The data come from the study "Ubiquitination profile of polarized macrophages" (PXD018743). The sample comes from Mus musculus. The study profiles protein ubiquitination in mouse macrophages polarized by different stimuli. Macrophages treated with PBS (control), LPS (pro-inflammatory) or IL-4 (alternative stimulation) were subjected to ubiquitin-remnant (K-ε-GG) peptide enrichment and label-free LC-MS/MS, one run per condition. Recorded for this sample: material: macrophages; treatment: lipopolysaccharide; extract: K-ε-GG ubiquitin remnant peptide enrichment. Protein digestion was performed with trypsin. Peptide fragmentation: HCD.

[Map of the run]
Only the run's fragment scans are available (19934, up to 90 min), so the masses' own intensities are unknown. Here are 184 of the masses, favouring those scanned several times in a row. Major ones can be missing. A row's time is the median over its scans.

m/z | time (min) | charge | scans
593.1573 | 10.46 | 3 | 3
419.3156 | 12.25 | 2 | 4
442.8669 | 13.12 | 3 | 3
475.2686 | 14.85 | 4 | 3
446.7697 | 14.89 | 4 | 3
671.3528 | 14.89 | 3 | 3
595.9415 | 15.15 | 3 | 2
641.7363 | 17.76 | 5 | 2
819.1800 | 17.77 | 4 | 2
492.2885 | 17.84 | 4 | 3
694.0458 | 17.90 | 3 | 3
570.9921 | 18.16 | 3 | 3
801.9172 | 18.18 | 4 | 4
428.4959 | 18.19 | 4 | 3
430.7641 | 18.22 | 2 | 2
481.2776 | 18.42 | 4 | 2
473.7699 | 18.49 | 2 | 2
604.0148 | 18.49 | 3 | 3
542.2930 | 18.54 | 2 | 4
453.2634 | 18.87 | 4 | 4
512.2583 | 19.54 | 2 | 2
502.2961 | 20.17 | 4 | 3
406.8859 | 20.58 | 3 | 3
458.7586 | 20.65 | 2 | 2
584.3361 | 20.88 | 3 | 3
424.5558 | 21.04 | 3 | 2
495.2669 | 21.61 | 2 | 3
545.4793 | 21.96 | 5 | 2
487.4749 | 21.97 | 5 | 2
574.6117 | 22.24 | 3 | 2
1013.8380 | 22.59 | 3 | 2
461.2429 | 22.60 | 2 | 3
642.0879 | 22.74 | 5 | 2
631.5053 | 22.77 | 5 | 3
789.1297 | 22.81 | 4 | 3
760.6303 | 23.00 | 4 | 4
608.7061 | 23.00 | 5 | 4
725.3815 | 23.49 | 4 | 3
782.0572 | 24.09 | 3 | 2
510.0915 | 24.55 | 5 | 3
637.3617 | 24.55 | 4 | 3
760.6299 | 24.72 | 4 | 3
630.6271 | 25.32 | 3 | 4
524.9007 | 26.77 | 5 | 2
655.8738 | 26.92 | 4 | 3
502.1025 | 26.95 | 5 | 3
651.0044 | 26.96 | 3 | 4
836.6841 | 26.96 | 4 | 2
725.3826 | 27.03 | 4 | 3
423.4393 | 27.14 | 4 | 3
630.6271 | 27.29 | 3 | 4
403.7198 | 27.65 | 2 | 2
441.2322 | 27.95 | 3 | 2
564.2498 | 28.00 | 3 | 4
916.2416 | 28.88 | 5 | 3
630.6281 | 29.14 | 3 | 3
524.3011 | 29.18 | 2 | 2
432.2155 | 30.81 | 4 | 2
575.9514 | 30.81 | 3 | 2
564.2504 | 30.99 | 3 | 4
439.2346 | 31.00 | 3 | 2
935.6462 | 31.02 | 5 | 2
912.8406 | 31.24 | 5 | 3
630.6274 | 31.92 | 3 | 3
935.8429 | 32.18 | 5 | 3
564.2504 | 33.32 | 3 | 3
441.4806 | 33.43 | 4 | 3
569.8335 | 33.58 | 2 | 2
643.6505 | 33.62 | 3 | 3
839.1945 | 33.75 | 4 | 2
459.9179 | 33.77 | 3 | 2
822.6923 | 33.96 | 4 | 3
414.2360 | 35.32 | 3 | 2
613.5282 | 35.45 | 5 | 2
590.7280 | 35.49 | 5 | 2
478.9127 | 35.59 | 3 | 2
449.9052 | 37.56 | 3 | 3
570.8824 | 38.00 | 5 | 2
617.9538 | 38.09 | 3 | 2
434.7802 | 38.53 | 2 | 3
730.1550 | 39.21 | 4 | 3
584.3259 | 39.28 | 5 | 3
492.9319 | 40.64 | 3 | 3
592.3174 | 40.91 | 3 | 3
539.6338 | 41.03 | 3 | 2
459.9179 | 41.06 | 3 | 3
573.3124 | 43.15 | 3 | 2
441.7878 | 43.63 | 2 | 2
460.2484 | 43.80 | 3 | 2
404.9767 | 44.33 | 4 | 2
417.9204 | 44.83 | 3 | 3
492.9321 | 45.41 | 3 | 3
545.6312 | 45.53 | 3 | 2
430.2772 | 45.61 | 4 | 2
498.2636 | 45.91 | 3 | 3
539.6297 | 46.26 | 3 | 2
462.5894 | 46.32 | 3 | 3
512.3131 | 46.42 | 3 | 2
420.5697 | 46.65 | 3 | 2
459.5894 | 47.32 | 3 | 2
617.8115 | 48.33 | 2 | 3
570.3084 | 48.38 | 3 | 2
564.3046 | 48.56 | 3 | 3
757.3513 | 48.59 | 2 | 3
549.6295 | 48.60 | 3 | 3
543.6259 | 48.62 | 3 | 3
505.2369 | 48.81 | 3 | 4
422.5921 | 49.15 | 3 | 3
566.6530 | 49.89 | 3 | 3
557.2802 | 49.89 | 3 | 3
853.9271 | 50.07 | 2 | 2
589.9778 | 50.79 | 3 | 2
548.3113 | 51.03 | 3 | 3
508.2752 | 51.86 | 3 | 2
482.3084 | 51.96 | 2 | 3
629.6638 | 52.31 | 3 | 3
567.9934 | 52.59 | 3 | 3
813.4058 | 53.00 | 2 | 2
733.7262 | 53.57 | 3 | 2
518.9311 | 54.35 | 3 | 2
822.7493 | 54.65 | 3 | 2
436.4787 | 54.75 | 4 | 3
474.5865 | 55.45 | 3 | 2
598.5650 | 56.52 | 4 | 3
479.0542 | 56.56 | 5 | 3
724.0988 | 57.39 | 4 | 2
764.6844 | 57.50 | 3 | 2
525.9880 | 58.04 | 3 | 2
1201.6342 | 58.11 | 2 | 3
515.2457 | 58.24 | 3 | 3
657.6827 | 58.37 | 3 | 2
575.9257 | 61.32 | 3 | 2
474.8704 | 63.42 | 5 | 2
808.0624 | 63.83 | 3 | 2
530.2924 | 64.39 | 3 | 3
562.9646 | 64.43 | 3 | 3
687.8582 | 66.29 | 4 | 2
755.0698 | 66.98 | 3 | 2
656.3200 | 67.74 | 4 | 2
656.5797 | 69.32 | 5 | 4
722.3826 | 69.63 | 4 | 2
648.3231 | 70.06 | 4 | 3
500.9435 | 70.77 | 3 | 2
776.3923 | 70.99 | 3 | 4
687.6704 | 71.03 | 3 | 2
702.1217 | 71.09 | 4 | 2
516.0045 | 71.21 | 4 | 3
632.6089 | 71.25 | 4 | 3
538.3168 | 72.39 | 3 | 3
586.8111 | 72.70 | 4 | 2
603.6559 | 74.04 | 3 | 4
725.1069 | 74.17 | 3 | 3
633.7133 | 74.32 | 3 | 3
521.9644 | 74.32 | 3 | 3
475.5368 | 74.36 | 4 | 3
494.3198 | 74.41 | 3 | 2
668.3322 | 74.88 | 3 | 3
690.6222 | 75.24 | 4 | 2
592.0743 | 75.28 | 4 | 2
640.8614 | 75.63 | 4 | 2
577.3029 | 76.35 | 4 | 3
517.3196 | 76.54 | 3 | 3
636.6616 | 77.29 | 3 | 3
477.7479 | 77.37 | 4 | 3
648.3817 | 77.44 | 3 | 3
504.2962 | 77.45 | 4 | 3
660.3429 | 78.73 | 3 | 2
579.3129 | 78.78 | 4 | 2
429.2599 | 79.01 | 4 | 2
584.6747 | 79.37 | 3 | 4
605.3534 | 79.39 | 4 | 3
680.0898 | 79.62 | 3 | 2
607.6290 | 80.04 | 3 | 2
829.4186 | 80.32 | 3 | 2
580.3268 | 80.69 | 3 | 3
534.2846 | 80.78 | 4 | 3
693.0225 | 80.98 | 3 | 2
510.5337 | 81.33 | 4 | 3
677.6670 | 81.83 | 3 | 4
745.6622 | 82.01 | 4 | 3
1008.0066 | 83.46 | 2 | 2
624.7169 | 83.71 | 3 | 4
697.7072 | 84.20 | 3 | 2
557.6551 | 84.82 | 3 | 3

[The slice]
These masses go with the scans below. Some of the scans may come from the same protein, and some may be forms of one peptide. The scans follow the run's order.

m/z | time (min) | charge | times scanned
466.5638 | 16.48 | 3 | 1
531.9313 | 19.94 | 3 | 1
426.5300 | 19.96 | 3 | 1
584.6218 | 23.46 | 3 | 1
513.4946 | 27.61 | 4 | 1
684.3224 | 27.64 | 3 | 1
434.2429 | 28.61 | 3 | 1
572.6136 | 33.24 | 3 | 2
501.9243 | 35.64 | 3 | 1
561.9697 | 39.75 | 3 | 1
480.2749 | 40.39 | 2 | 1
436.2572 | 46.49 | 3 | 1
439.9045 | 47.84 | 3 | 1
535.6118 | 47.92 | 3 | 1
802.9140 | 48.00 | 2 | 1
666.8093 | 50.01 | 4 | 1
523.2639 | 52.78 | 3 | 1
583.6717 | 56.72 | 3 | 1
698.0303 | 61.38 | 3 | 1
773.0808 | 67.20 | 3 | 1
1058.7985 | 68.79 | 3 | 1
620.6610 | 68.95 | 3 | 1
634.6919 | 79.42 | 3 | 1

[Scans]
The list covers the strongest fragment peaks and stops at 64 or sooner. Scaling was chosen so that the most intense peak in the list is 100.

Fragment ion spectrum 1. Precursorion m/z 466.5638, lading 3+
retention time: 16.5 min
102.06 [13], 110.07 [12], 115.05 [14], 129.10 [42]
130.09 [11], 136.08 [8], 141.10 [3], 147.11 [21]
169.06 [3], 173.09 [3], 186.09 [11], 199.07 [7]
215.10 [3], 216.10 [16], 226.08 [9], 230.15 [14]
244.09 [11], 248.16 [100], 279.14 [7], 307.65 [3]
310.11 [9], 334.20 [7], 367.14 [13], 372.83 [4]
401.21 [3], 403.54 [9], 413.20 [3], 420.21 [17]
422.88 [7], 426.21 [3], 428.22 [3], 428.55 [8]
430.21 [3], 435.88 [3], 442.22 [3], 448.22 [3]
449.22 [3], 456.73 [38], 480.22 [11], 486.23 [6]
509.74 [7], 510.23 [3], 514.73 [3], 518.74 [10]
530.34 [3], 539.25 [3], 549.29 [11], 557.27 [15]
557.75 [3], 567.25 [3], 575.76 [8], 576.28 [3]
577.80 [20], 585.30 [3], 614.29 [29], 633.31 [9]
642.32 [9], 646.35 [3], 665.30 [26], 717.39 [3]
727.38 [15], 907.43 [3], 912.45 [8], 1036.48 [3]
Assignments: y1 +K at 147.11; y2 +T at 248.16; y4 +GD at 420.21; y5 +H at 557.27; y5(2+) at 279.14; y6 +G at 614.29; y6(2+) at 307.65; y7 +L at 727.38; y8(2+) +Q at 428.22; y9 +G at 912.45; y9(2+) at 456.73; y10(2+) +K(gg) at 577.80; y11(2+) +E at 642.32; y11(3+) at 428.55; b2 +NE at 244.09; b3 +K(gg) at 486.23; b10(2+) at 575.76; y1-H2O at 129.10; y1-NH3 at 130.09; y2-H2O at 230.15; y3-H2O(2+) at 173.09; y5-H2O at 539.25; y9-NH3(2+) at 448.22; y11-H2O(2+) at 633.31; b2-H2O at 226.08; b9-NH3(2+) at 509.74; b10-NH3(2+) at 567.25; a2 at 216.10; int. GQ at 186.09; int. HGD at 310.11; int. GHGD at 367.14; immonium E at 102.06; immonium H at 110.07
Peptide: NEK(gg)GQLGHGDTK [0.99]
Protein: Protein RCC2 (Rcc2, Q8BK67)

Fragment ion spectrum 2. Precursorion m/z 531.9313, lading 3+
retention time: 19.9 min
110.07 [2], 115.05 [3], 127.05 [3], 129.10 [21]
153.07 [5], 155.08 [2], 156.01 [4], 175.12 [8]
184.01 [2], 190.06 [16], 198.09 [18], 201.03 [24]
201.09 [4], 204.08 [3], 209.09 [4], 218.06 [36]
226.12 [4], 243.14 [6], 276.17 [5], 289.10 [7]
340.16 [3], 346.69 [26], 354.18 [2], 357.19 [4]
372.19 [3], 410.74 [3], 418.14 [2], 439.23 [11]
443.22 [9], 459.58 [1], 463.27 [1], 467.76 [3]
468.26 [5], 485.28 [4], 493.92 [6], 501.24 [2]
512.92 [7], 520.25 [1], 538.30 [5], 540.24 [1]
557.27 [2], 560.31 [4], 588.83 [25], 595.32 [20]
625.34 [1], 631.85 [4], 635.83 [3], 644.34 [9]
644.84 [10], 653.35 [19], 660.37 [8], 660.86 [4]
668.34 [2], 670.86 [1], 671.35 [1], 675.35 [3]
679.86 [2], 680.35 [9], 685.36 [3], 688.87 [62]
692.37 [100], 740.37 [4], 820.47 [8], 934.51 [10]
Assignments: y1 +R at 175.12; y2 +T at 276.17; y3 +Y at 439.23; y4 +V at 538.30; y5 +G at 595.32; y6 +P at 692.37; y6(2+) at 346.69; y7 +K at 820.47; y7(2+) at 410.74; y8 +N at 934.51; y8(2+) at 467.76; y9(2+) +K(gg) at 588.83; y10(2+) +E at 653.35; y11(2+) +A at 688.87; y11(3+) at 459.58; y12(3+) +C(cam) at 512.92; b2 +GC(cam) at 218.06; b3 +A at 289.10; b4 +E at 418.14; y6-NH3 at 675.35; y10-H2O(2+) at 644.34; y10-NH3(2+) at 644.84; y11-H2O(2+) at 679.86; y11-NH3(2+) at 680.35; a2 at 190.06; int. PG at 155.08; int. AE at 201.09; int. NK at 243.14; int. EK(gg)-H2O at 354.18; int. K(gg)N at 357.19; int. EK(gg) at 372.19; int. AEK(gg) at 443.22; int. K(gg)NK at 485.28; int. AEK(gg)N at 557.27
Peptide: GC(cam)AEK(gg)NKPGVYTR [0.99]
Protein: Urokinase-type plasminogen activator (Plau, P06869)

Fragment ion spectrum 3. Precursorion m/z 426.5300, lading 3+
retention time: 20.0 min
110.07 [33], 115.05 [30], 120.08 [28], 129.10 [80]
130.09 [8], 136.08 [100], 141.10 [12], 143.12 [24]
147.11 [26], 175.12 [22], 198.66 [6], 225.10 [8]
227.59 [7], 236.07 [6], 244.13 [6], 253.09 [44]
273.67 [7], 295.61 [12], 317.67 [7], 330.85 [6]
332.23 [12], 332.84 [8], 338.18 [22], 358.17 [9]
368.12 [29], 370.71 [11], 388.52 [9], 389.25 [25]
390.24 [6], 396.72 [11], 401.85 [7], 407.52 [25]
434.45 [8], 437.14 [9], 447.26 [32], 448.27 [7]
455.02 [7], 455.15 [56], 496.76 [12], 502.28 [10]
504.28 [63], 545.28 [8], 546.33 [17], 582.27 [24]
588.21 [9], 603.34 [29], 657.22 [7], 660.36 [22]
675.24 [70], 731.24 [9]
Assignments: y1 +K at 147.11; y2 +K(gg) at 389.25; y3 +D at 504.28; y4 +V at 603.34; y5 +G at 660.36; b2 +DH at 253.09; b3 +D at 368.12; b4 +S at 455.15; b6 +YG at 675.24; y1-H2O at 129.10; y1-NH3 at 130.09; y3-NH3(2+) at 244.13; b4-H2O at 437.14; b6-H2O at 657.22; a2 at 225.10; int. DK(gg) at 358.17; immonium H at 110.07; immonium Y at 136.08
Peptide: DHDSYGVDK(gg)K [0.99]
Protein: Transcription factor RelB (Relb, Q04863)

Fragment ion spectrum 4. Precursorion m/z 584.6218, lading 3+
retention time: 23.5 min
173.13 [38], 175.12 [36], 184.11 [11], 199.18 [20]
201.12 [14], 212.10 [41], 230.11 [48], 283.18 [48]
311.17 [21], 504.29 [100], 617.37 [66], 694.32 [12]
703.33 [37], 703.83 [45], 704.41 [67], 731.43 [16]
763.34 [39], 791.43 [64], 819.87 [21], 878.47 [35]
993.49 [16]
Assignments: y1 +R at 175.12; y3 +SK(gg) at 504.29; y4 +L at 617.37; y5 +S at 704.41; y6 +S at 791.43; y7 +S at 878.47; y8 +D at 993.49; b3 +AGT at 230.11; y12-H2O(2+) at 703.33; y12-NH3(2+) at 703.83; b3-H2O at 212.10; b4-H2O at 311.17; int. TV-CO at 173.13; int. TV at 201.12
Peptide: AGTVQSTNDSSSLSK(gg)R [0.99]
Protein: tRNA wybutosine-synthesizing protein 4 (Lcmt2, Q8BYR1)

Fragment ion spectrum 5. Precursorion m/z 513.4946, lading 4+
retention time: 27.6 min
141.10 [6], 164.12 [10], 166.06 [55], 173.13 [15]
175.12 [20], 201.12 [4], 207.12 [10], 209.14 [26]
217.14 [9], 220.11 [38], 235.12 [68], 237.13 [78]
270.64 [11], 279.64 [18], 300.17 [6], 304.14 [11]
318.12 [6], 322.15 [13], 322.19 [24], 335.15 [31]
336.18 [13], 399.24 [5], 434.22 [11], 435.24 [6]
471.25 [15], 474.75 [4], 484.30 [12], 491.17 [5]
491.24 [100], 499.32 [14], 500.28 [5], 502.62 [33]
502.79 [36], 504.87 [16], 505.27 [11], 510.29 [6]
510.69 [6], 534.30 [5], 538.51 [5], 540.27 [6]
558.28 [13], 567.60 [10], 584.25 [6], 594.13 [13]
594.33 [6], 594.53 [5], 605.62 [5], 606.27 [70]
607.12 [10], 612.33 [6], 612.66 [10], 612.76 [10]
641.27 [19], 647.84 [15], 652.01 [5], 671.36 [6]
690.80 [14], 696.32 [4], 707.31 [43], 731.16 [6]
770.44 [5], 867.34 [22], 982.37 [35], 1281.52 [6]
Assignments: y1 +R at 175.12; y2 +C(cam) at 335.15; y3 +V at 434.22; y4 +G at 491.24; y5 +D at 606.27; y6 +T at 707.31; y7 +C(cam) at 867.34; y8 +D at 982.37; y9(2+) +K(gg) at 612.76; y10 +G at 1281.52; y10(2+) at 641.27; y11(2+) +V at 690.80; y15(3+) at 605.62; b2 +VH at 237.13; b4 +PH at 471.25; b5 +S at 558.28; b5(2+) at 279.64; b6 +L at 671.36; b6(2+) at 336.18; b7 +V at 770.44; y2-NH3 at 318.12; b5-H2O at 540.27; b5-H2O(2+) at 270.64; a2 at 209.14; int. SL-CO at 173.13; int. SL at 201.12; int. HP-CO at 207.12; int. HP at 235.12; int. GK(gg) at 300.17; int. PHS-H2O at 304.14; int. PHS at 322.15; int. VGK(gg) at 399.24; int. PHSL at 435.24; int. PHSLV at 534.30
Peptide: VHPHSLVGK(gg)DC(cam)TDGVC(cam)R [0.99]
Protein: Transcription factor RelB (Relb, Q04863)

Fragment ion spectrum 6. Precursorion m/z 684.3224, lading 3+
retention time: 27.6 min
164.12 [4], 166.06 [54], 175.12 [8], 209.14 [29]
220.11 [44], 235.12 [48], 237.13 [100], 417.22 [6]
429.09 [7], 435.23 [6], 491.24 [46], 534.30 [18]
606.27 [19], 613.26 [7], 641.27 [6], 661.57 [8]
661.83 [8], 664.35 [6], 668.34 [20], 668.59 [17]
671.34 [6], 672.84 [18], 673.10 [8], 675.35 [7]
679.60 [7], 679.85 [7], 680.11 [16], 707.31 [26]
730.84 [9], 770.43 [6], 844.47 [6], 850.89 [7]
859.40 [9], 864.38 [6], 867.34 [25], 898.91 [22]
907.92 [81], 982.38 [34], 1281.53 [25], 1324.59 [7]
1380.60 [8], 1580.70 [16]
Same neutral mass as scan 5, at another charge and at about the same time. The peaks in common include scan 5's y1, y4, y5, y6, y7, y8, y10 and y10(2+).
Assignments: y1 +R at 175.12; y4 +GVC(cam) at 491.24; y5 +D at 606.27; y6 +T at 707.31; y7 +C(cam) at 867.34; y8 +D at 982.38; y10 +GK(gg) at 1281.53; y10(2+) at 641.27; y11 +V at 1380.60; y13 +SL at 1580.70; y14(2+) +H at 859.40; y15(2+) +P at 907.92; b2 +VH at 237.13; b7 at 770.43; b11(2+) at 672.84; y14-NH3(2+) at 850.89; y15-H2O(2+) at 898.91; a2 at 209.14; int. HP at 235.12; int. PHSL at 435.23; int. PHSLV at 534.30
Peptide: VHPHSLVGK(gg)DC(cam)TDGVC(cam)R [0.99]
Protein: Transcription factor RelB (Relb, Q04863)

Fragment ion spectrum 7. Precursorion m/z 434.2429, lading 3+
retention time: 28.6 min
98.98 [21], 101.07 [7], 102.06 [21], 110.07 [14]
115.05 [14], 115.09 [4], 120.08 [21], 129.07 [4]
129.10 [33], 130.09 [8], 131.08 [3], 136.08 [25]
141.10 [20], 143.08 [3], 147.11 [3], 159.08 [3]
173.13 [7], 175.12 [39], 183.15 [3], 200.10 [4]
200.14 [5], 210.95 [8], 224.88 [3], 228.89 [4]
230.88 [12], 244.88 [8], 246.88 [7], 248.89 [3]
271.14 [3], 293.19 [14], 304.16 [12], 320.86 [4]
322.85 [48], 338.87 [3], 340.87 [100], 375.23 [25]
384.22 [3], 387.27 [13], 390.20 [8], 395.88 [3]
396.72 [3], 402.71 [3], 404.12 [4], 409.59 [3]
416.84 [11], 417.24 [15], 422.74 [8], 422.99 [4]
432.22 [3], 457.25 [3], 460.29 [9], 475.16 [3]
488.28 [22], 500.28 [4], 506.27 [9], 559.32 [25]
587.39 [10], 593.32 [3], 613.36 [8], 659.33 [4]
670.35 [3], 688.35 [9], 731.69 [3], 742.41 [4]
Assignments: y1 +R at 175.12; y2 +E at 304.16; y3 +I at 417.24; y4 +A at 488.28; y5 +A at 559.32; y6 +E at 688.35; b3 +KK(gg)E at 500.28; b4 +I at 613.36; b5 +E at 742.41; y6-H2O at 670.35; immonium E at 102.06
Peptide: KK(gg)EIEAAIER [0.80] or K(gg)KEIEAAIER [0.10]
Too few site-determining ions to place the modification firmly.
Protein: Transcription factor RelB (Relb, Q04863)

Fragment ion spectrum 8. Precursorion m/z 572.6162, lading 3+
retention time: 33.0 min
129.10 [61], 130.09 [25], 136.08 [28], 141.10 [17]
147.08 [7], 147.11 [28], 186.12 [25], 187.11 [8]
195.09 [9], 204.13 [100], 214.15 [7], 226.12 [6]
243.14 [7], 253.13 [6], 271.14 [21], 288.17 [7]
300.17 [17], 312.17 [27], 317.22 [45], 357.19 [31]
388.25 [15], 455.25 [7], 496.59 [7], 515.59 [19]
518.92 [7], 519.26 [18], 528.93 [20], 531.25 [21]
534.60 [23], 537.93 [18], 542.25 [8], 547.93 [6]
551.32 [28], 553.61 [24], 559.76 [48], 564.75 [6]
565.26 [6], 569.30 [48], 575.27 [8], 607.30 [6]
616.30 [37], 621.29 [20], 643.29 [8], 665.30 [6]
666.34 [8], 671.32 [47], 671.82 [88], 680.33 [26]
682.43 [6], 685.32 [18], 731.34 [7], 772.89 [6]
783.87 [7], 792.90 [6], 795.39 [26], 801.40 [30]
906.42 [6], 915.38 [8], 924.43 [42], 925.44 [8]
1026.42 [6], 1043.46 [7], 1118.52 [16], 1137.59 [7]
Assignments: y1 +K at 147.11; y2 +G at 204.13; y3 +L at 317.22; y4 +A at 388.25; y5 +Y at 551.32; y6 +D at 666.34; y7 +E at 795.39; y8 +E at 924.43; y9(2+) +H at 531.25; y10 +G at 1118.52; y10(2+) at 559.76; y11(2+) +L at 616.30; y12(2+) +Q at 680.33; y13(2+) +K(gg) at 801.40; y13(3+) at 534.60; b2 +NK(gg) at 357.19; y1-H2O at 129.10; y1-NH3 at 130.09; y2-H2O at 186.12; y2-NH3 at 187.11; y8-H2O at 906.42; y11-H2O(2+) at 607.30; y12-H2O(2+) at 671.32; y12-NH3(2+) at 671.82; y13-NH3(2+) at 792.90; int. GH at 195.09; immonium Y at 136.08
Peptide: NK(gg)QLGHEEDYALGK [0.99]
Protein: Beta-adrenergic receptor kinase 1 (Grk2, Q99MK8)

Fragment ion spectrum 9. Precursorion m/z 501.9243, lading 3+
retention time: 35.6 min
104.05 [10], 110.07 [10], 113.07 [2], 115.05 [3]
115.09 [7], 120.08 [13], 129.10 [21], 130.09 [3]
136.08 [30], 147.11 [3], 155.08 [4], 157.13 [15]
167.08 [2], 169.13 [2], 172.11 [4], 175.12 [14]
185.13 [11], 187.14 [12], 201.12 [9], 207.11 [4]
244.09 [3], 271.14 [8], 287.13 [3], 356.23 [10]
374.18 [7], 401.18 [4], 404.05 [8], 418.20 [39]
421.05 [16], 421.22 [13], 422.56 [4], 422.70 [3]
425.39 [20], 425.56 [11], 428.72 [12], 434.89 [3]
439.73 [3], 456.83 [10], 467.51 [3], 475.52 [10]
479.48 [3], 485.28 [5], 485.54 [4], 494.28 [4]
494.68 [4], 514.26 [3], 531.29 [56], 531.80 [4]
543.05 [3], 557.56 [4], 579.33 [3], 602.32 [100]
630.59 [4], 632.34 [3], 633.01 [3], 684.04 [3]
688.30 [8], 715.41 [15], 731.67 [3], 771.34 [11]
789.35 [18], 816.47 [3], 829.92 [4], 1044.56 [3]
Assignments: y1 +R at 175.12; y3 +NE at 418.20; y4 +L at 531.29; y5 +A at 602.32; y6 +L at 715.41; y7 +T at 816.47; b2 +MK(gg) at 374.18; b5 +QGE at 688.30; b6 +T at 789.35; y2-NH3 at 287.13; y3-NH3 at 401.18; y4-NH3 at 514.26; b6-H2O at 771.34; int. LA-CO at 157.13; int. LA at 185.13; int. NE at 244.09; immonium M at 104.05
Peptide: MK(gg)QGETLALNER [0.99]
Protein: Beta-adrenergic receptor kinase 1 (Grk2, Q99MK8) (or a close relative)

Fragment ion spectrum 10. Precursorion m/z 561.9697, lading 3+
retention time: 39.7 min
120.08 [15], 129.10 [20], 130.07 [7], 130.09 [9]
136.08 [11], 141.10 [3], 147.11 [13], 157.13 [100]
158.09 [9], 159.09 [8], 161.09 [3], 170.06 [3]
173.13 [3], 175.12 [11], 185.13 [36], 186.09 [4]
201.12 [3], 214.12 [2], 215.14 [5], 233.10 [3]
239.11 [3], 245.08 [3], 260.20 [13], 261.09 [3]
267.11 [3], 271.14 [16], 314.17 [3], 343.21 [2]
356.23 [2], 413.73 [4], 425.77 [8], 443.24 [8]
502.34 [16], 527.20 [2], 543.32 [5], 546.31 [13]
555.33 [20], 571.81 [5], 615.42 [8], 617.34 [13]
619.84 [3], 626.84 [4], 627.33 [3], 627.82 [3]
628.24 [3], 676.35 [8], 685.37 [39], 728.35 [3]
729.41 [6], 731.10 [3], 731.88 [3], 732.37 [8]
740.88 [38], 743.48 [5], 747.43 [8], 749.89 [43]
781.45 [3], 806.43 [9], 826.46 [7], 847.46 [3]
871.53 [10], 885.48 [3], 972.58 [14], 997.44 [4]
Assignments: y1 +K at 147.11; y2 +L at 260.20; y3 +K(gg) at 502.34; y4 +L at 615.42; y5 +Q at 743.48; y6 +Q at 871.53; y7 +T at 972.58; y8(2+) +H at 555.33; y10(2+) +ME at 685.37; y11(2+) +E at 749.89; y12(2+) +L at 806.43; b2 +AL at 185.13; b3 +E at 314.17; y1-H2O at 129.10; y1-NH3 at 130.09; y8-H2O(2+) at 546.31; y11-H2O(2+) at 740.88; a2 at 157.13; int. EM-CO at 233.10; int. HT at 239.11; int. EM at 261.09; int. EH at 267.11; int. LK(gg) at 356.23; int. EMEH at 527.20
Peptide: ALEMEHTQQLK(gg)LK at M+1 [0.99]
Protein: Dysbindin (Dtnbp1, Q91WZ8)

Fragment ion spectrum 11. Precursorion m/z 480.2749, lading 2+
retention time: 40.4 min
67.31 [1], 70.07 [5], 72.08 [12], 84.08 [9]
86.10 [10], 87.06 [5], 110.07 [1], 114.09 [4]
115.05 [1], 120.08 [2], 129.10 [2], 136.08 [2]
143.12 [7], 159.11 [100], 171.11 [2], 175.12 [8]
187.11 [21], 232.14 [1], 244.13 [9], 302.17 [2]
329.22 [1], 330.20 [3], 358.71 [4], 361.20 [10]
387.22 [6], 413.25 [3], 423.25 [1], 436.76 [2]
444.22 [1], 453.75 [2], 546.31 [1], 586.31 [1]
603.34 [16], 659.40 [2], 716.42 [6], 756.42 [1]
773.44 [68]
Assignments: y1 +R at 175.12; y2 +W at 361.20; y3 +K(gg) at 603.34; y4 +L at 716.42; y4(2+) at 358.71; y5 +G at 773.44; y5(2+) at 387.22; y6(2+) +V at 436.76; b2 +SV at 187.11; b3 +G at 244.13; y3-NH3 at 586.31; y5-NH3 at 756.42; a2 at 159.11; int. GL-CO at 143.12; int. GL at 171.11; int. GLK(gg) at 413.25; immonium V at 72.08; immonium L/I at 86.10
Peptide: SVGLK(gg)WR [0.99]
Protein: Tumor necrosis factor receptor type 1-associated DEATH domain protein (Tradd, Q3U0V2)

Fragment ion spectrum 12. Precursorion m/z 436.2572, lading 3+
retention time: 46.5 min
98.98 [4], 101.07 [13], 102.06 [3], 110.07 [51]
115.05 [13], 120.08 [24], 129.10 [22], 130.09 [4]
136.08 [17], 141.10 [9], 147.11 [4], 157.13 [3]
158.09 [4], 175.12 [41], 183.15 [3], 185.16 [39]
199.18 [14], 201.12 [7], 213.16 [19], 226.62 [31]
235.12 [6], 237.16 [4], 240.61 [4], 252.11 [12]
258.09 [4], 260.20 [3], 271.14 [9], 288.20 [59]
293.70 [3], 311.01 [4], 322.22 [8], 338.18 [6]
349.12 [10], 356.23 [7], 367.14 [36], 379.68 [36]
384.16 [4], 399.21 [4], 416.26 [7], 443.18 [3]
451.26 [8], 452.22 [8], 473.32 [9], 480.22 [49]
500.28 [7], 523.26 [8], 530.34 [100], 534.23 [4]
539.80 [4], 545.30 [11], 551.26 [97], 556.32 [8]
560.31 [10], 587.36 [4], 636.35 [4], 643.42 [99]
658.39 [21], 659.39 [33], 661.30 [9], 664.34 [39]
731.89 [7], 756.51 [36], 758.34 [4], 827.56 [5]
Assignments: y1 +R at 175.12; y2 +I at 288.20; y3 +K(gg) at 530.34; y4 +L at 643.42; y4(2+) at 322.22; y5 +L at 756.51; b2 +HN at 252.11; b3 +D at 367.14; b4 +I at 480.22; b4(2+) at 240.61; b5 +A at 551.26; b6 +L at 664.34; y1-NH3 at 158.09; b3-H2O at 349.12; b5-NH3 at 534.23; a4 at 452.22; a5 at 523.26; a6 at 636.35; int. LK(gg) at 356.23; immonium H at 110.07
Peptide: HNDIALLK(gg)IR [0.99]
Protein: Urokinase-type plasminogen activator (Plau, P06869)

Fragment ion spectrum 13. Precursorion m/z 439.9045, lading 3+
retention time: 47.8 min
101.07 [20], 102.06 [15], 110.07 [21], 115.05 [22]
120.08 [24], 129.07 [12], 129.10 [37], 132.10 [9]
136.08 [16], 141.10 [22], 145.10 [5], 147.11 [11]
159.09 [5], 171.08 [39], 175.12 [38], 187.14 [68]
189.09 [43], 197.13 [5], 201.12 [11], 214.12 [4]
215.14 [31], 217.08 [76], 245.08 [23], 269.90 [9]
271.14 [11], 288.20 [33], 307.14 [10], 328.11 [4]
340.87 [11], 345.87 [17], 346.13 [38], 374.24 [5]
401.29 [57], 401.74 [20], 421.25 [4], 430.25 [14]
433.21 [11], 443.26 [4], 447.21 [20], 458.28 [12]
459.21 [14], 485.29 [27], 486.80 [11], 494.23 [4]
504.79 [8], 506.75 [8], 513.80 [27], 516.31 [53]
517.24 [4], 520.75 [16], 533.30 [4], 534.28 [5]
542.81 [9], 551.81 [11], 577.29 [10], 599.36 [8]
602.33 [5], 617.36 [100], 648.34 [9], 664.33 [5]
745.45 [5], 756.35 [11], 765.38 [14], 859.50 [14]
Assignments: y1 +R at 175.12; y2 +L at 288.20; y3 +L at 401.29; y4 +D at 516.31; y5 +T at 617.36; y6 +K(gg) at 859.50; y6(2+) at 430.25; y7(2+) +L at 486.80; b2 +TD at 217.08; b3 +E at 346.13; b4 +L at 459.21; y5-H2O at 599.36; y6-H2O(2+) at 421.25; y8-NH3(2+) at 542.81; b3-H2O at 328.11; b8-H2O(2+) at 506.75; a2 at 189.09; int. DE at 245.08; immonium E at 102.06
Peptide: TDELK(gg)TDLLR [0.99]
Protein: AMSH-like protease (Stambpl1, Q76N33)

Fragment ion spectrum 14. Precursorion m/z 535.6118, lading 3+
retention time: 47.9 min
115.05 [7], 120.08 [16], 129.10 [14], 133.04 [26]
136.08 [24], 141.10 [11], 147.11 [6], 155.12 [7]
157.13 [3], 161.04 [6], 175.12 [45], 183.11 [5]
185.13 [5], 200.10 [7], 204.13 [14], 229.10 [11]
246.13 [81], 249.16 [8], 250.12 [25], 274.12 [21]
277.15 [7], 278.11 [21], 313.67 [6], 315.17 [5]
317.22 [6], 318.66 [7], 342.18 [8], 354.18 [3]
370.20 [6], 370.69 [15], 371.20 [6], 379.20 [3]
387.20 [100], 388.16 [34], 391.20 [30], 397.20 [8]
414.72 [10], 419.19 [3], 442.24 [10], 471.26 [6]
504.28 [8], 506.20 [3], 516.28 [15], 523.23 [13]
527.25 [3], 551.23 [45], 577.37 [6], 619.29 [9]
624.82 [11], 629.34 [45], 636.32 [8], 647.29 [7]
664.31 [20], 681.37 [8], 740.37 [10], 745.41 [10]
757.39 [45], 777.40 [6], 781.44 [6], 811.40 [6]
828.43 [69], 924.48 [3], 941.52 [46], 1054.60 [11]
Assignments: y1 +R at 175.12; y3 +PD at 387.20; y4 +K(gg) at 629.34; y4(2+) at 315.17; y5 +Q at 757.39; y5(2+) at 379.20; y6 +A at 828.43; y6(2+) at 414.72; y7 +L at 941.52; y7(2+) at 471.26; y8 +I at 1054.60; b2 +C(cam)L at 274.12; b3 +N at 388.16; b4 +Y at 551.23; b5 +I at 664.31; b6 +L at 777.40; y5-NH3 at 740.37; y5-H2O(2+) at 370.20; y5-NH3(2+) at 370.69; y6-NH3 at 811.40; y7-NH3 at 924.48; b5-NH3 at 647.29; a1 at 133.04; a2 at 246.13; a4 at 523.23; a5 at 636.32; int. LA-CO at 157.13; int. LA at 185.13; int. AQ at 200.10; int. YI-CO at 249.16; int. NY-CO at 250.12; int. YI at 277.15; int. NY at 278.11; int. LNY at 391.20; int. AQK(gg) at 442.24; int. LNYI at 504.28; immonium Y at 136.08
Peptide: C(cam)LNYILAQK(gg)PDR [0.99]
Protein: Tumor necrosis factor receptor type 1-associated DEATH domain protein (Tradd, Q3U0V2)

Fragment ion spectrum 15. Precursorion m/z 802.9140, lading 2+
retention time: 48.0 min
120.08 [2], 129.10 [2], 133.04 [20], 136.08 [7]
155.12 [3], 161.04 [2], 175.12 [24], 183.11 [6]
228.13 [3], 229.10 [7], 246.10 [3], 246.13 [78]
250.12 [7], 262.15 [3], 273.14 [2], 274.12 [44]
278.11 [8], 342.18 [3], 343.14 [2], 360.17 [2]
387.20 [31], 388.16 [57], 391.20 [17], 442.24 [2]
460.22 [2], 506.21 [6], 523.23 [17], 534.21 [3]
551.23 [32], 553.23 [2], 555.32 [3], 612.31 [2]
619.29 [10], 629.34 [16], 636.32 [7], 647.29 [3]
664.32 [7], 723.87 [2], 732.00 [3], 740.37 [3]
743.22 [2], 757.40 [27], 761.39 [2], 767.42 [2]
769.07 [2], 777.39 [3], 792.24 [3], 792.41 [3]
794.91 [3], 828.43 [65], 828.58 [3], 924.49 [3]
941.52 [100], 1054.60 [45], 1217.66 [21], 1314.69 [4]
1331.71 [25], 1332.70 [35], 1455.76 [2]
The same neutral mass as scan 14, at another charge and at about the same time. Shared peaks include that scan's b6, y1, y3, y4, y5, y6, y7 and y8.
Assignments: y1 +R at 175.12; y3 +PD at 387.20; y4 +K(gg) at 629.34; y5 +Q at 757.40; y6 +A at 828.43; y7 +L at 941.52; y8 +I at 1054.60; y9 +Y at 1217.66; y10 +N at 1331.71; b2 +C(cam)L at 274.12; b3 +N at 388.16; b4 +Y at 551.23; b5 +I at 664.32; b6 +L at 777.39; y4-NH3 at 612.31; y5-NH3 at 740.37; y7-NH3 at 924.49; y10-NH3 at 1314.69; b5-NH3 at 647.29; a1 at 133.04; a2 at 246.13; a3 at 360.17; a4 at 523.23; a5 at 636.32; int. LN at 228.13; int. NY-CO at 250.12; int. NY at 278.11; int. LNY at 391.20; int. AQK(gg) at 442.24; int. LAQK(gg) at 555.32; immonium Y at 136.08; y10 isotope at 1332.70
Peptide: C(cam)LNYILAQK(gg)PDR [0.99]
Protein: Tumor necrosis factor receptor type 1-associated DEATH domain protein (Tradd, Q3U0V2)

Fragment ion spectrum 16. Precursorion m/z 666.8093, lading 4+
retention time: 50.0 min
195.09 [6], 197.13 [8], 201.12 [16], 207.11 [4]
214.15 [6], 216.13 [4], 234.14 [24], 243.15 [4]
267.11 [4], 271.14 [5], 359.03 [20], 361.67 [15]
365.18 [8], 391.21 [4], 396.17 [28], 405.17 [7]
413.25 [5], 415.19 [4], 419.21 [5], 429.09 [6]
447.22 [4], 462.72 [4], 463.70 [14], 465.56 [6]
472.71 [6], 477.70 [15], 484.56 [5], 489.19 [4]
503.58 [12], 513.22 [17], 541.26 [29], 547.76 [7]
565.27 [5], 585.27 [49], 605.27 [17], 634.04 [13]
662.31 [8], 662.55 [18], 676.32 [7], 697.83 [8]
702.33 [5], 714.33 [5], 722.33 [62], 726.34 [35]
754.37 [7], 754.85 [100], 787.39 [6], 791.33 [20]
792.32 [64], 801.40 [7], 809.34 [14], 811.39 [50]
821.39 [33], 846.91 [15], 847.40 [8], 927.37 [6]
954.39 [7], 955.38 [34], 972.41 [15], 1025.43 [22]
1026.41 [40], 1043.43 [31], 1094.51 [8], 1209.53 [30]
Assignments: y2 +SK at 234.14; y3 +M at 365.18; y5 +GY at 585.27; y6 +H at 722.33; y6(2+) at 361.67; y7 +V at 821.39; y9 +C(cam)I at 1094.51; y9(2+) at 547.76; y10 +D at 1209.53; y10(2+) at 605.27; y11(2+) +K(gg) at 726.34; y11(3+) at 484.56; y12(2+) +G at 754.85; y13(2+) +L at 811.39; y13(3+) at 541.26; y14(2+) +A at 846.91; b5 at 565.27; b7 +ED at 809.34; b7(2+) at 405.17; b8 +Y at 972.41; b9 +A at 1043.43; y2-H2O at 216.13; b4-NH3 at 419.21; b7-H2O at 791.33; b7-NH3 at 792.32; b7-H2O(2+) at 396.17; b8-H2O at 954.39; b8-NH3 at 955.38; b8-H2O(2+) at 477.70; b9-H2O at 1025.43; b9-NH3 at 1026.41; b9-H2O(2+) at 513.22; a2 at 214.15; precursor-H2O(4+) at 662.31; precursor-NH3(4+) at 662.55; int. GH at 195.09; int. HE at 267.11; int. LGK(gg) at 413.25; int. GK(gg)D at 415.19; int. HGYM at 489.19
Peptide: QLGHEEDYALGK(gg)DC(cam)IVHGYMSK [0.99]
Protein: Beta-adrenergic receptor kinase 1 (Grk2, Q99MK8)

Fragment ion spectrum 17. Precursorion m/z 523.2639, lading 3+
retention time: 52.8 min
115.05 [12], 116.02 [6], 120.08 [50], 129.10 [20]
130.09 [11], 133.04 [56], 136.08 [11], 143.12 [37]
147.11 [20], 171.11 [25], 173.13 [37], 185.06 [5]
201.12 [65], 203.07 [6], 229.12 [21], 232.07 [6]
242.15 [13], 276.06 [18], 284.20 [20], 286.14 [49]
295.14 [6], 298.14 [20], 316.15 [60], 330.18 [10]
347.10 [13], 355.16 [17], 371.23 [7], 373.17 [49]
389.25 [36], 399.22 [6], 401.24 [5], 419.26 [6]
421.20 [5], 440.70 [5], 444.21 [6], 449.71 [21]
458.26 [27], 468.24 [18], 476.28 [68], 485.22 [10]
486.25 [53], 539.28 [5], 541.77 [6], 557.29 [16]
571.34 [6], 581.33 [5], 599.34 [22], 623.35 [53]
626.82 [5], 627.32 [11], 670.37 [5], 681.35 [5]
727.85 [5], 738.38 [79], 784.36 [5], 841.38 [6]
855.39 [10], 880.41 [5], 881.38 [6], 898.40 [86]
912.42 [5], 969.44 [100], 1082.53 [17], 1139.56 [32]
Assignments: y1 +K at 147.11; y2 +K(gg) at 389.25; y3 +S at 476.28; y4 +F at 623.35; y5 +D at 738.38; y6 +C(cam) at 898.40; y6(2+) at 449.71; y7 +A at 969.44; y7(2+) at 485.22; y8 +L at 1082.53; y8(2+) at 541.77; y9 +G at 1139.56; y10(2+) +L at 626.82; y12(2+) +SD at 727.85; b2 +IS at 201.12; b3 +D at 316.15; b5 +LG at 486.25; b6 +L at 599.34; b7 +A at 670.37; y1-H2O at 129.10; y1-NH3 at 130.09; y6-NH3 at 881.38; y6-H2O(2+) at 440.70; b3-H2O at 298.14; b5-H2O at 468.24; b6-H2O at 581.33; a2 at 173.13; a5 at 458.26; a6 at 571.34; int. LG-CO at 143.12; int. LG at 171.11; int. SD-H2O at 185.06; int. SD at 203.07; int. DL at 229.12; int. AC(cam) at 232.07; int. GLA at 242.15; int. C(cam)D at 276.06; int. LGL at 284.20; int. DLG at 286.14; int. SK(gg) at 330.18; int. AC(cam)D at 347.10; int. SDLG at 373.17; int. DLGL at 399.22; immonium F at 120.08; immonium C(cam) at 133.04
Peptide: ISDLGLAC(cam)DFSK(gg)K [0.99]
Protein: Beta-adrenergic receptor kinase 1 (Grk2, Q99MK8) (or a close relative)

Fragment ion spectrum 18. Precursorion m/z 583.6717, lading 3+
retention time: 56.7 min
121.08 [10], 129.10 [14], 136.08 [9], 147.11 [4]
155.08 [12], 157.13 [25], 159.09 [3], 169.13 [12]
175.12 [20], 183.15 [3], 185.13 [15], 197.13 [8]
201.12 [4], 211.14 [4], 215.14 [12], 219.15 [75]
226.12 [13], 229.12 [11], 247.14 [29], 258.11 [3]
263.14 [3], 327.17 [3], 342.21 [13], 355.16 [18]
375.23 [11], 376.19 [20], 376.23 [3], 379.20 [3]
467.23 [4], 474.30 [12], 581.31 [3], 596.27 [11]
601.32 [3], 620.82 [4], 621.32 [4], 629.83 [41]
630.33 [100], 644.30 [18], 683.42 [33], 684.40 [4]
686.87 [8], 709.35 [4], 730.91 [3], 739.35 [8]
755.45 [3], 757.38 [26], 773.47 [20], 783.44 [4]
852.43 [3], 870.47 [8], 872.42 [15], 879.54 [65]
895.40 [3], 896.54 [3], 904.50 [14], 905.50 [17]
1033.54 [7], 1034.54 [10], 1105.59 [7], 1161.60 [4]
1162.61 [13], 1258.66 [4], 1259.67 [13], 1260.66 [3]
Assignments: y1 +R at 175.12; y6 at 683.42; y6(2+) at 342.21; y8 +PV at 879.54; b5 at 644.30; b6 +I at 757.38; b6(2+) at 379.20; b7 +L at 870.47; b2-NH3 at 327.17; b11-H2O at 1259.67; b11-NH3 at 1260.66
Peptide: TK(gg)DGQILPVPNVVVR [0.90]
Protein: Protein RCC2 (Rcc2, Q8BK67)

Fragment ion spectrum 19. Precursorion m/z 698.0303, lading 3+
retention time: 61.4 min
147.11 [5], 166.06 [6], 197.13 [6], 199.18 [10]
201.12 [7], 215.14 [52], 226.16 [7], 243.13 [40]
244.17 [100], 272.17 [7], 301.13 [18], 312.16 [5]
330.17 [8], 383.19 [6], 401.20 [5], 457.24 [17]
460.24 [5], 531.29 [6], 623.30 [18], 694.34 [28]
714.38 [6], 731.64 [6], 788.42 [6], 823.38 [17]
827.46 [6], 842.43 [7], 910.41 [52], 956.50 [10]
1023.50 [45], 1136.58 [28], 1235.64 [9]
Assignments: y1 +K at 147.11; y2 +P at 244.17; y4 +TD at 460.24; y5 +Y at 623.30; y5(2+) at 312.16; y6 +A at 694.34; y7 +E at 823.38; y8 +S at 910.41; y9 +L at 1023.50; y10 +I at 1136.58; y11 +V at 1235.64; b2 +LE at 243.13; b3 +S at 330.17; b4 +A at 401.20; b8 at 956.50; y2-H2O at 226.16; b4-H2O at 383.19; a2 at 215.14; int. LS at 201.12; int. VDK(gg) at 457.24
Peptide: LESAVDK(gg)VILSEAYTDPK [0.99]
Protein: Tumor necrosis factor receptor type 1-associated DEATH domain protein (Tradd, Q3U0V2)

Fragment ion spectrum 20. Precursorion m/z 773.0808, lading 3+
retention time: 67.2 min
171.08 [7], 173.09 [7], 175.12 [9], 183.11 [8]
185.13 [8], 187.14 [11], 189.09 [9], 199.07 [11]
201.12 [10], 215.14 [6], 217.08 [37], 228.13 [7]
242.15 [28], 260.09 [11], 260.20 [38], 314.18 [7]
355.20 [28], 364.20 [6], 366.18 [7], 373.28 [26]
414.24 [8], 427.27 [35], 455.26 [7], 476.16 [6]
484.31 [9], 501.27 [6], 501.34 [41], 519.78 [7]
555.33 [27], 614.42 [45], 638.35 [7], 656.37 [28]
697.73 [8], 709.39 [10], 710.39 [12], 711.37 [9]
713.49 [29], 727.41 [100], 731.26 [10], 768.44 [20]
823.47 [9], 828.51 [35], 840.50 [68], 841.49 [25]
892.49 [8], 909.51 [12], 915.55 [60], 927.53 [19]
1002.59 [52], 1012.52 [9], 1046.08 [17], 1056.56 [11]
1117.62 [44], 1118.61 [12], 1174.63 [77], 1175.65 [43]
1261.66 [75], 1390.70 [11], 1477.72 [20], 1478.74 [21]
Assignments: y2 +LK at 260.20; y3 +I at 373.28; y3(2+) at 187.14; y4 +Q at 501.34; y5 +L at 614.42; y6 +V at 713.49; y7 +D at 828.51; y8 +S at 915.55; y9 +S at 1002.59; y10 +D at 1117.62; y11 +G at 1174.63; y12 +S at 1261.66; y13 +E at 1390.70; y14 +S at 1477.72; b2 +K(gg)A at 314.18; b3 +L at 427.27; b4 +Q at 555.33; b5 +T at 656.37; b6 +A at 727.41; b6(2+) at 364.20; b7 +L at 840.50; b8 +S at 927.53; b9 +E at 1056.56; y4-NH3 at 484.31; b6-H2O at 709.39; b6-NH3 at 710.39; b6-H2O(2+) at 355.20; b7-NH3 at 823.47; b8-H2O at 909.51; b8-H2O(2+) at 455.26; b9-H2O(2+) at 519.78; int. TA at 173.09; int. LS-H2O at 183.11; int. AL at 185.13; int. SE-CO at 189.09; int. SE-H2O at 199.07; int. LS at 201.12; int. SE at 217.08; int. LQ at 242.15; int. SGD at 260.09; int. ALQT at 414.24; y14 isotope at 1478.74
Peptide: K(gg)ALQTALSESGDSSDVLQILK [0.99]
Protein: Tumor necrosis factor receptor type 1-associated DEATH domain protein (Tradd, Q3U0V2)

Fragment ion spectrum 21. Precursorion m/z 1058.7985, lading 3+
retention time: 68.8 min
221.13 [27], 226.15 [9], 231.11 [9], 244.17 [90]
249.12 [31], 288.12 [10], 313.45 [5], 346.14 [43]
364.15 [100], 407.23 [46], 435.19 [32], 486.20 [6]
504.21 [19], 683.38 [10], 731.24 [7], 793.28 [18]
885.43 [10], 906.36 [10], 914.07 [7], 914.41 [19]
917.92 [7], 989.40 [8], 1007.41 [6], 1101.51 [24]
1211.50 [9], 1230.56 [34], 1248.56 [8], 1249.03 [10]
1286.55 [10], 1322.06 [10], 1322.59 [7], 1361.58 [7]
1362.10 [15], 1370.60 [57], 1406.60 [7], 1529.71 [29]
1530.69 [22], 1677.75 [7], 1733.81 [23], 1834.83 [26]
Assignments: y2 +PK at 244.17; y3 +Y at 407.23; y5 +YL at 683.38; y7 +SD at 885.43; y9 +SE at 1101.51; y10 +E at 1230.56; y12 +GK(gg) at 1529.71; y14 +GF at 1733.81; y15 +T at 1834.83; y15(2+) at 917.92; y21(2+) at 1248.56; y22(2+) +F at 1322.06; y23(2+) +P at 1370.60; b2 +FT at 249.12; b3 +D at 364.15; b4 +A at 435.19; y2-H2O at 226.15; y20-NH3(2+) at 1211.50; y23-H2O(2+) at 1361.58; y23-NH3(2+) at 1362.10; b2-H2O at 231.11; b3-H2O at 346.14; a2 at 221.13; int. TDA at 288.12; int. PFGSD at 504.21
Peptide: FTDAPFGSDC(cam)EITGFGK(gg)ESESDYLYPK [0.99]
Protein: Urokinase-type plasminogen activator (Plau, P06869)

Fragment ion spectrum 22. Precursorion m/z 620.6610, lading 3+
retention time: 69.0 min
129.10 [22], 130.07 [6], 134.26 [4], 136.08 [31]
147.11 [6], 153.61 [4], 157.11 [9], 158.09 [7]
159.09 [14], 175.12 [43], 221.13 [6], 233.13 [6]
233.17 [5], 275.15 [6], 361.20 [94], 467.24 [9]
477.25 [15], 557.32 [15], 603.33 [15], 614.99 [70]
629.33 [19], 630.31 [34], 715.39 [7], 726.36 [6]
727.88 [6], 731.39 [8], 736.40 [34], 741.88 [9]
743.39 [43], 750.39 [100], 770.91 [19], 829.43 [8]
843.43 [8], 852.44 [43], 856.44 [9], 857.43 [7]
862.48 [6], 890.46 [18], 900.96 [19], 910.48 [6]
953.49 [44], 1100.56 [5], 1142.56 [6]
Assignments: y1 +R at 175.12; y2 +W at 361.20; y4 +LE at 603.33; y11(2+) at 770.91; y12(2+) +Y at 852.44; b3 +RYF at 467.24; b4 +Y at 630.31; b5 +L at 743.39; b6 +F at 890.46; b9(2+) +PNR at 629.33; b11(2+) +LE at 750.39; b12(2+) +W at 843.43; y1-H2O at 157.11; y1-NH3 at 158.09; y6-NH3 at 856.44; y7-NH3 at 953.49; y7-NH3(2+) at 477.25; y8-NH3 at 1100.56; b5-NH3 at 726.36; b11-NH3(2+) at 741.88; a5 at 715.39; precursor-NH3(3+) at 614.99; immonium Y at 136.08; immonium W at 159.09
Peptide: RYFYLFPNRLEWR [0.99]
Protein: Beta-adrenergic receptor kinase 1 (Grk2, Q99MK8) (or a close relative)

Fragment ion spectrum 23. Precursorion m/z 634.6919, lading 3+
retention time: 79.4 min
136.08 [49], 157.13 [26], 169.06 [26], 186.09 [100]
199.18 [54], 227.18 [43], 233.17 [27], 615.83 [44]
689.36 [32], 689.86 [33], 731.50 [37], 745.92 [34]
Assignments: y11(2+) at 615.83; y12(2+) +F at 689.36; y13(2+) +I at 745.92; b2 +GQ at 186.09; b2-NH3 at 169.06; int. LL-CO at 199.18; int. LL at 227.18
Peptide: GQLLIFGATNWDLIGRK [0.90]
Protein: Protein RCC2 (Rcc2, Q8BK67)

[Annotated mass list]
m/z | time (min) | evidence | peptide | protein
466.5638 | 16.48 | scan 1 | NEK(gg)GQLGHGDTK | Rcc2
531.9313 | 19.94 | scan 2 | GC(cam)AEK(gg)NKPGVYTR | Plau
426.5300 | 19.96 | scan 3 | DHDSYGVDK(gg)K | Relb
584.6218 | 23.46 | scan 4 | AGTVQSTNDSSSLSK(gg)R | Lcmt2
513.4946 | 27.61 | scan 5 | VHPHSLVGK(gg)DC(cam)TDGVC(cam)R | Relb
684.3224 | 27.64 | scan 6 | VHPHSLVGK(gg)DC(cam)TDGVC(cam)R | Relb
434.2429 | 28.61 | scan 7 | KK(gg)EIEAAIER (site uncertain) | Relb
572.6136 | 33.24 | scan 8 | NK(gg)QLGHEEDYALGK | Grk2
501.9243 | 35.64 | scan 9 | MK(gg)QGETLALNER | Grk2 (or a close relative)
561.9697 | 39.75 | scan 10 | ALEMEHTQQLK(gg)LK at M+1 | Dtnbp1
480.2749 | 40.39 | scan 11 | SVGLK(gg)WR | Tradd
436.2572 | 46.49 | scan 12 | HNDIALLK(gg)IR | Plau
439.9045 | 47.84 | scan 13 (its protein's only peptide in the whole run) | TDELK(gg)TDLLR | Stambpl1 (rests on one peptide)
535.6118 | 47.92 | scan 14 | C(cam)LNYILAQK(gg)PDR | Tradd
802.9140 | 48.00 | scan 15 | C(cam)LNYILAQK(gg)PDR | Tradd
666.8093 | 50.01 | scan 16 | QLGHEEDYALGK(gg)DC(cam)IVHGYMSK | Grk2
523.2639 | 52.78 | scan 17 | ISDLGLAC(cam)DFSK(gg)K | Grk2 (or a close relative)
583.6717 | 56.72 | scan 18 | TK(gg)DGQILPVPNVVVR | Rcc2
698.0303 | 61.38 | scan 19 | LESAVDK(gg)VILSEAYTDPK | Tradd
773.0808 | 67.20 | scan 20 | K(gg)ALQTALSESGDSSDVLQILK | Tradd
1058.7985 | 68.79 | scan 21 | FTDAPFGSDC(cam)EITGFGK(gg)ESESDYLYPK | Plau
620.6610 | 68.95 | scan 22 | RYFYLFPNRLEWR | Grk2 (or a close relative)
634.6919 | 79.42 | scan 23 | GQLLIFGATNWDLIGRK | Rcc2

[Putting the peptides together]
- Scans 1, 18 and 23: 3 peptides of Protein RCC2 (Rcc2, Q8BK67). These scans cover residues 102-118, 175-186 and 317-331 of its 520 residues.
- Scans 2, 12 and 21: 3 peptides of Urokinase-type plasminogen activator (Plau, P06869). These scans cover residues 275-284, 306-332 and 401-413 of its 433 residues.
- Scans 3, 5, 6 and 7: 3 peptides of Transcription factor RelB (Relb, Q04863). These scans cover residues 171-187, 210-219 and 379-388 of its 558 residues.
- Scans 8, 9, 16, 17 and 22: 5 peptides of Beta-adrenergic receptor kinase 1 (Grk2, Q99MK8). These scans cover residues 229-240, 333-345, 544-567 and 579-591 of its 689 residues. 3 of the peptides could also come from a close relative.
- Scans 11, 14, 15, 19 and 20: 4 peptides of Tumor necrosis factor receptor type 1-associated DEATH domain protein (Tradd, Q3U0V2). These scans cover residues 19-36, 43-63, 135-146 and 223-229 of its 310 residues.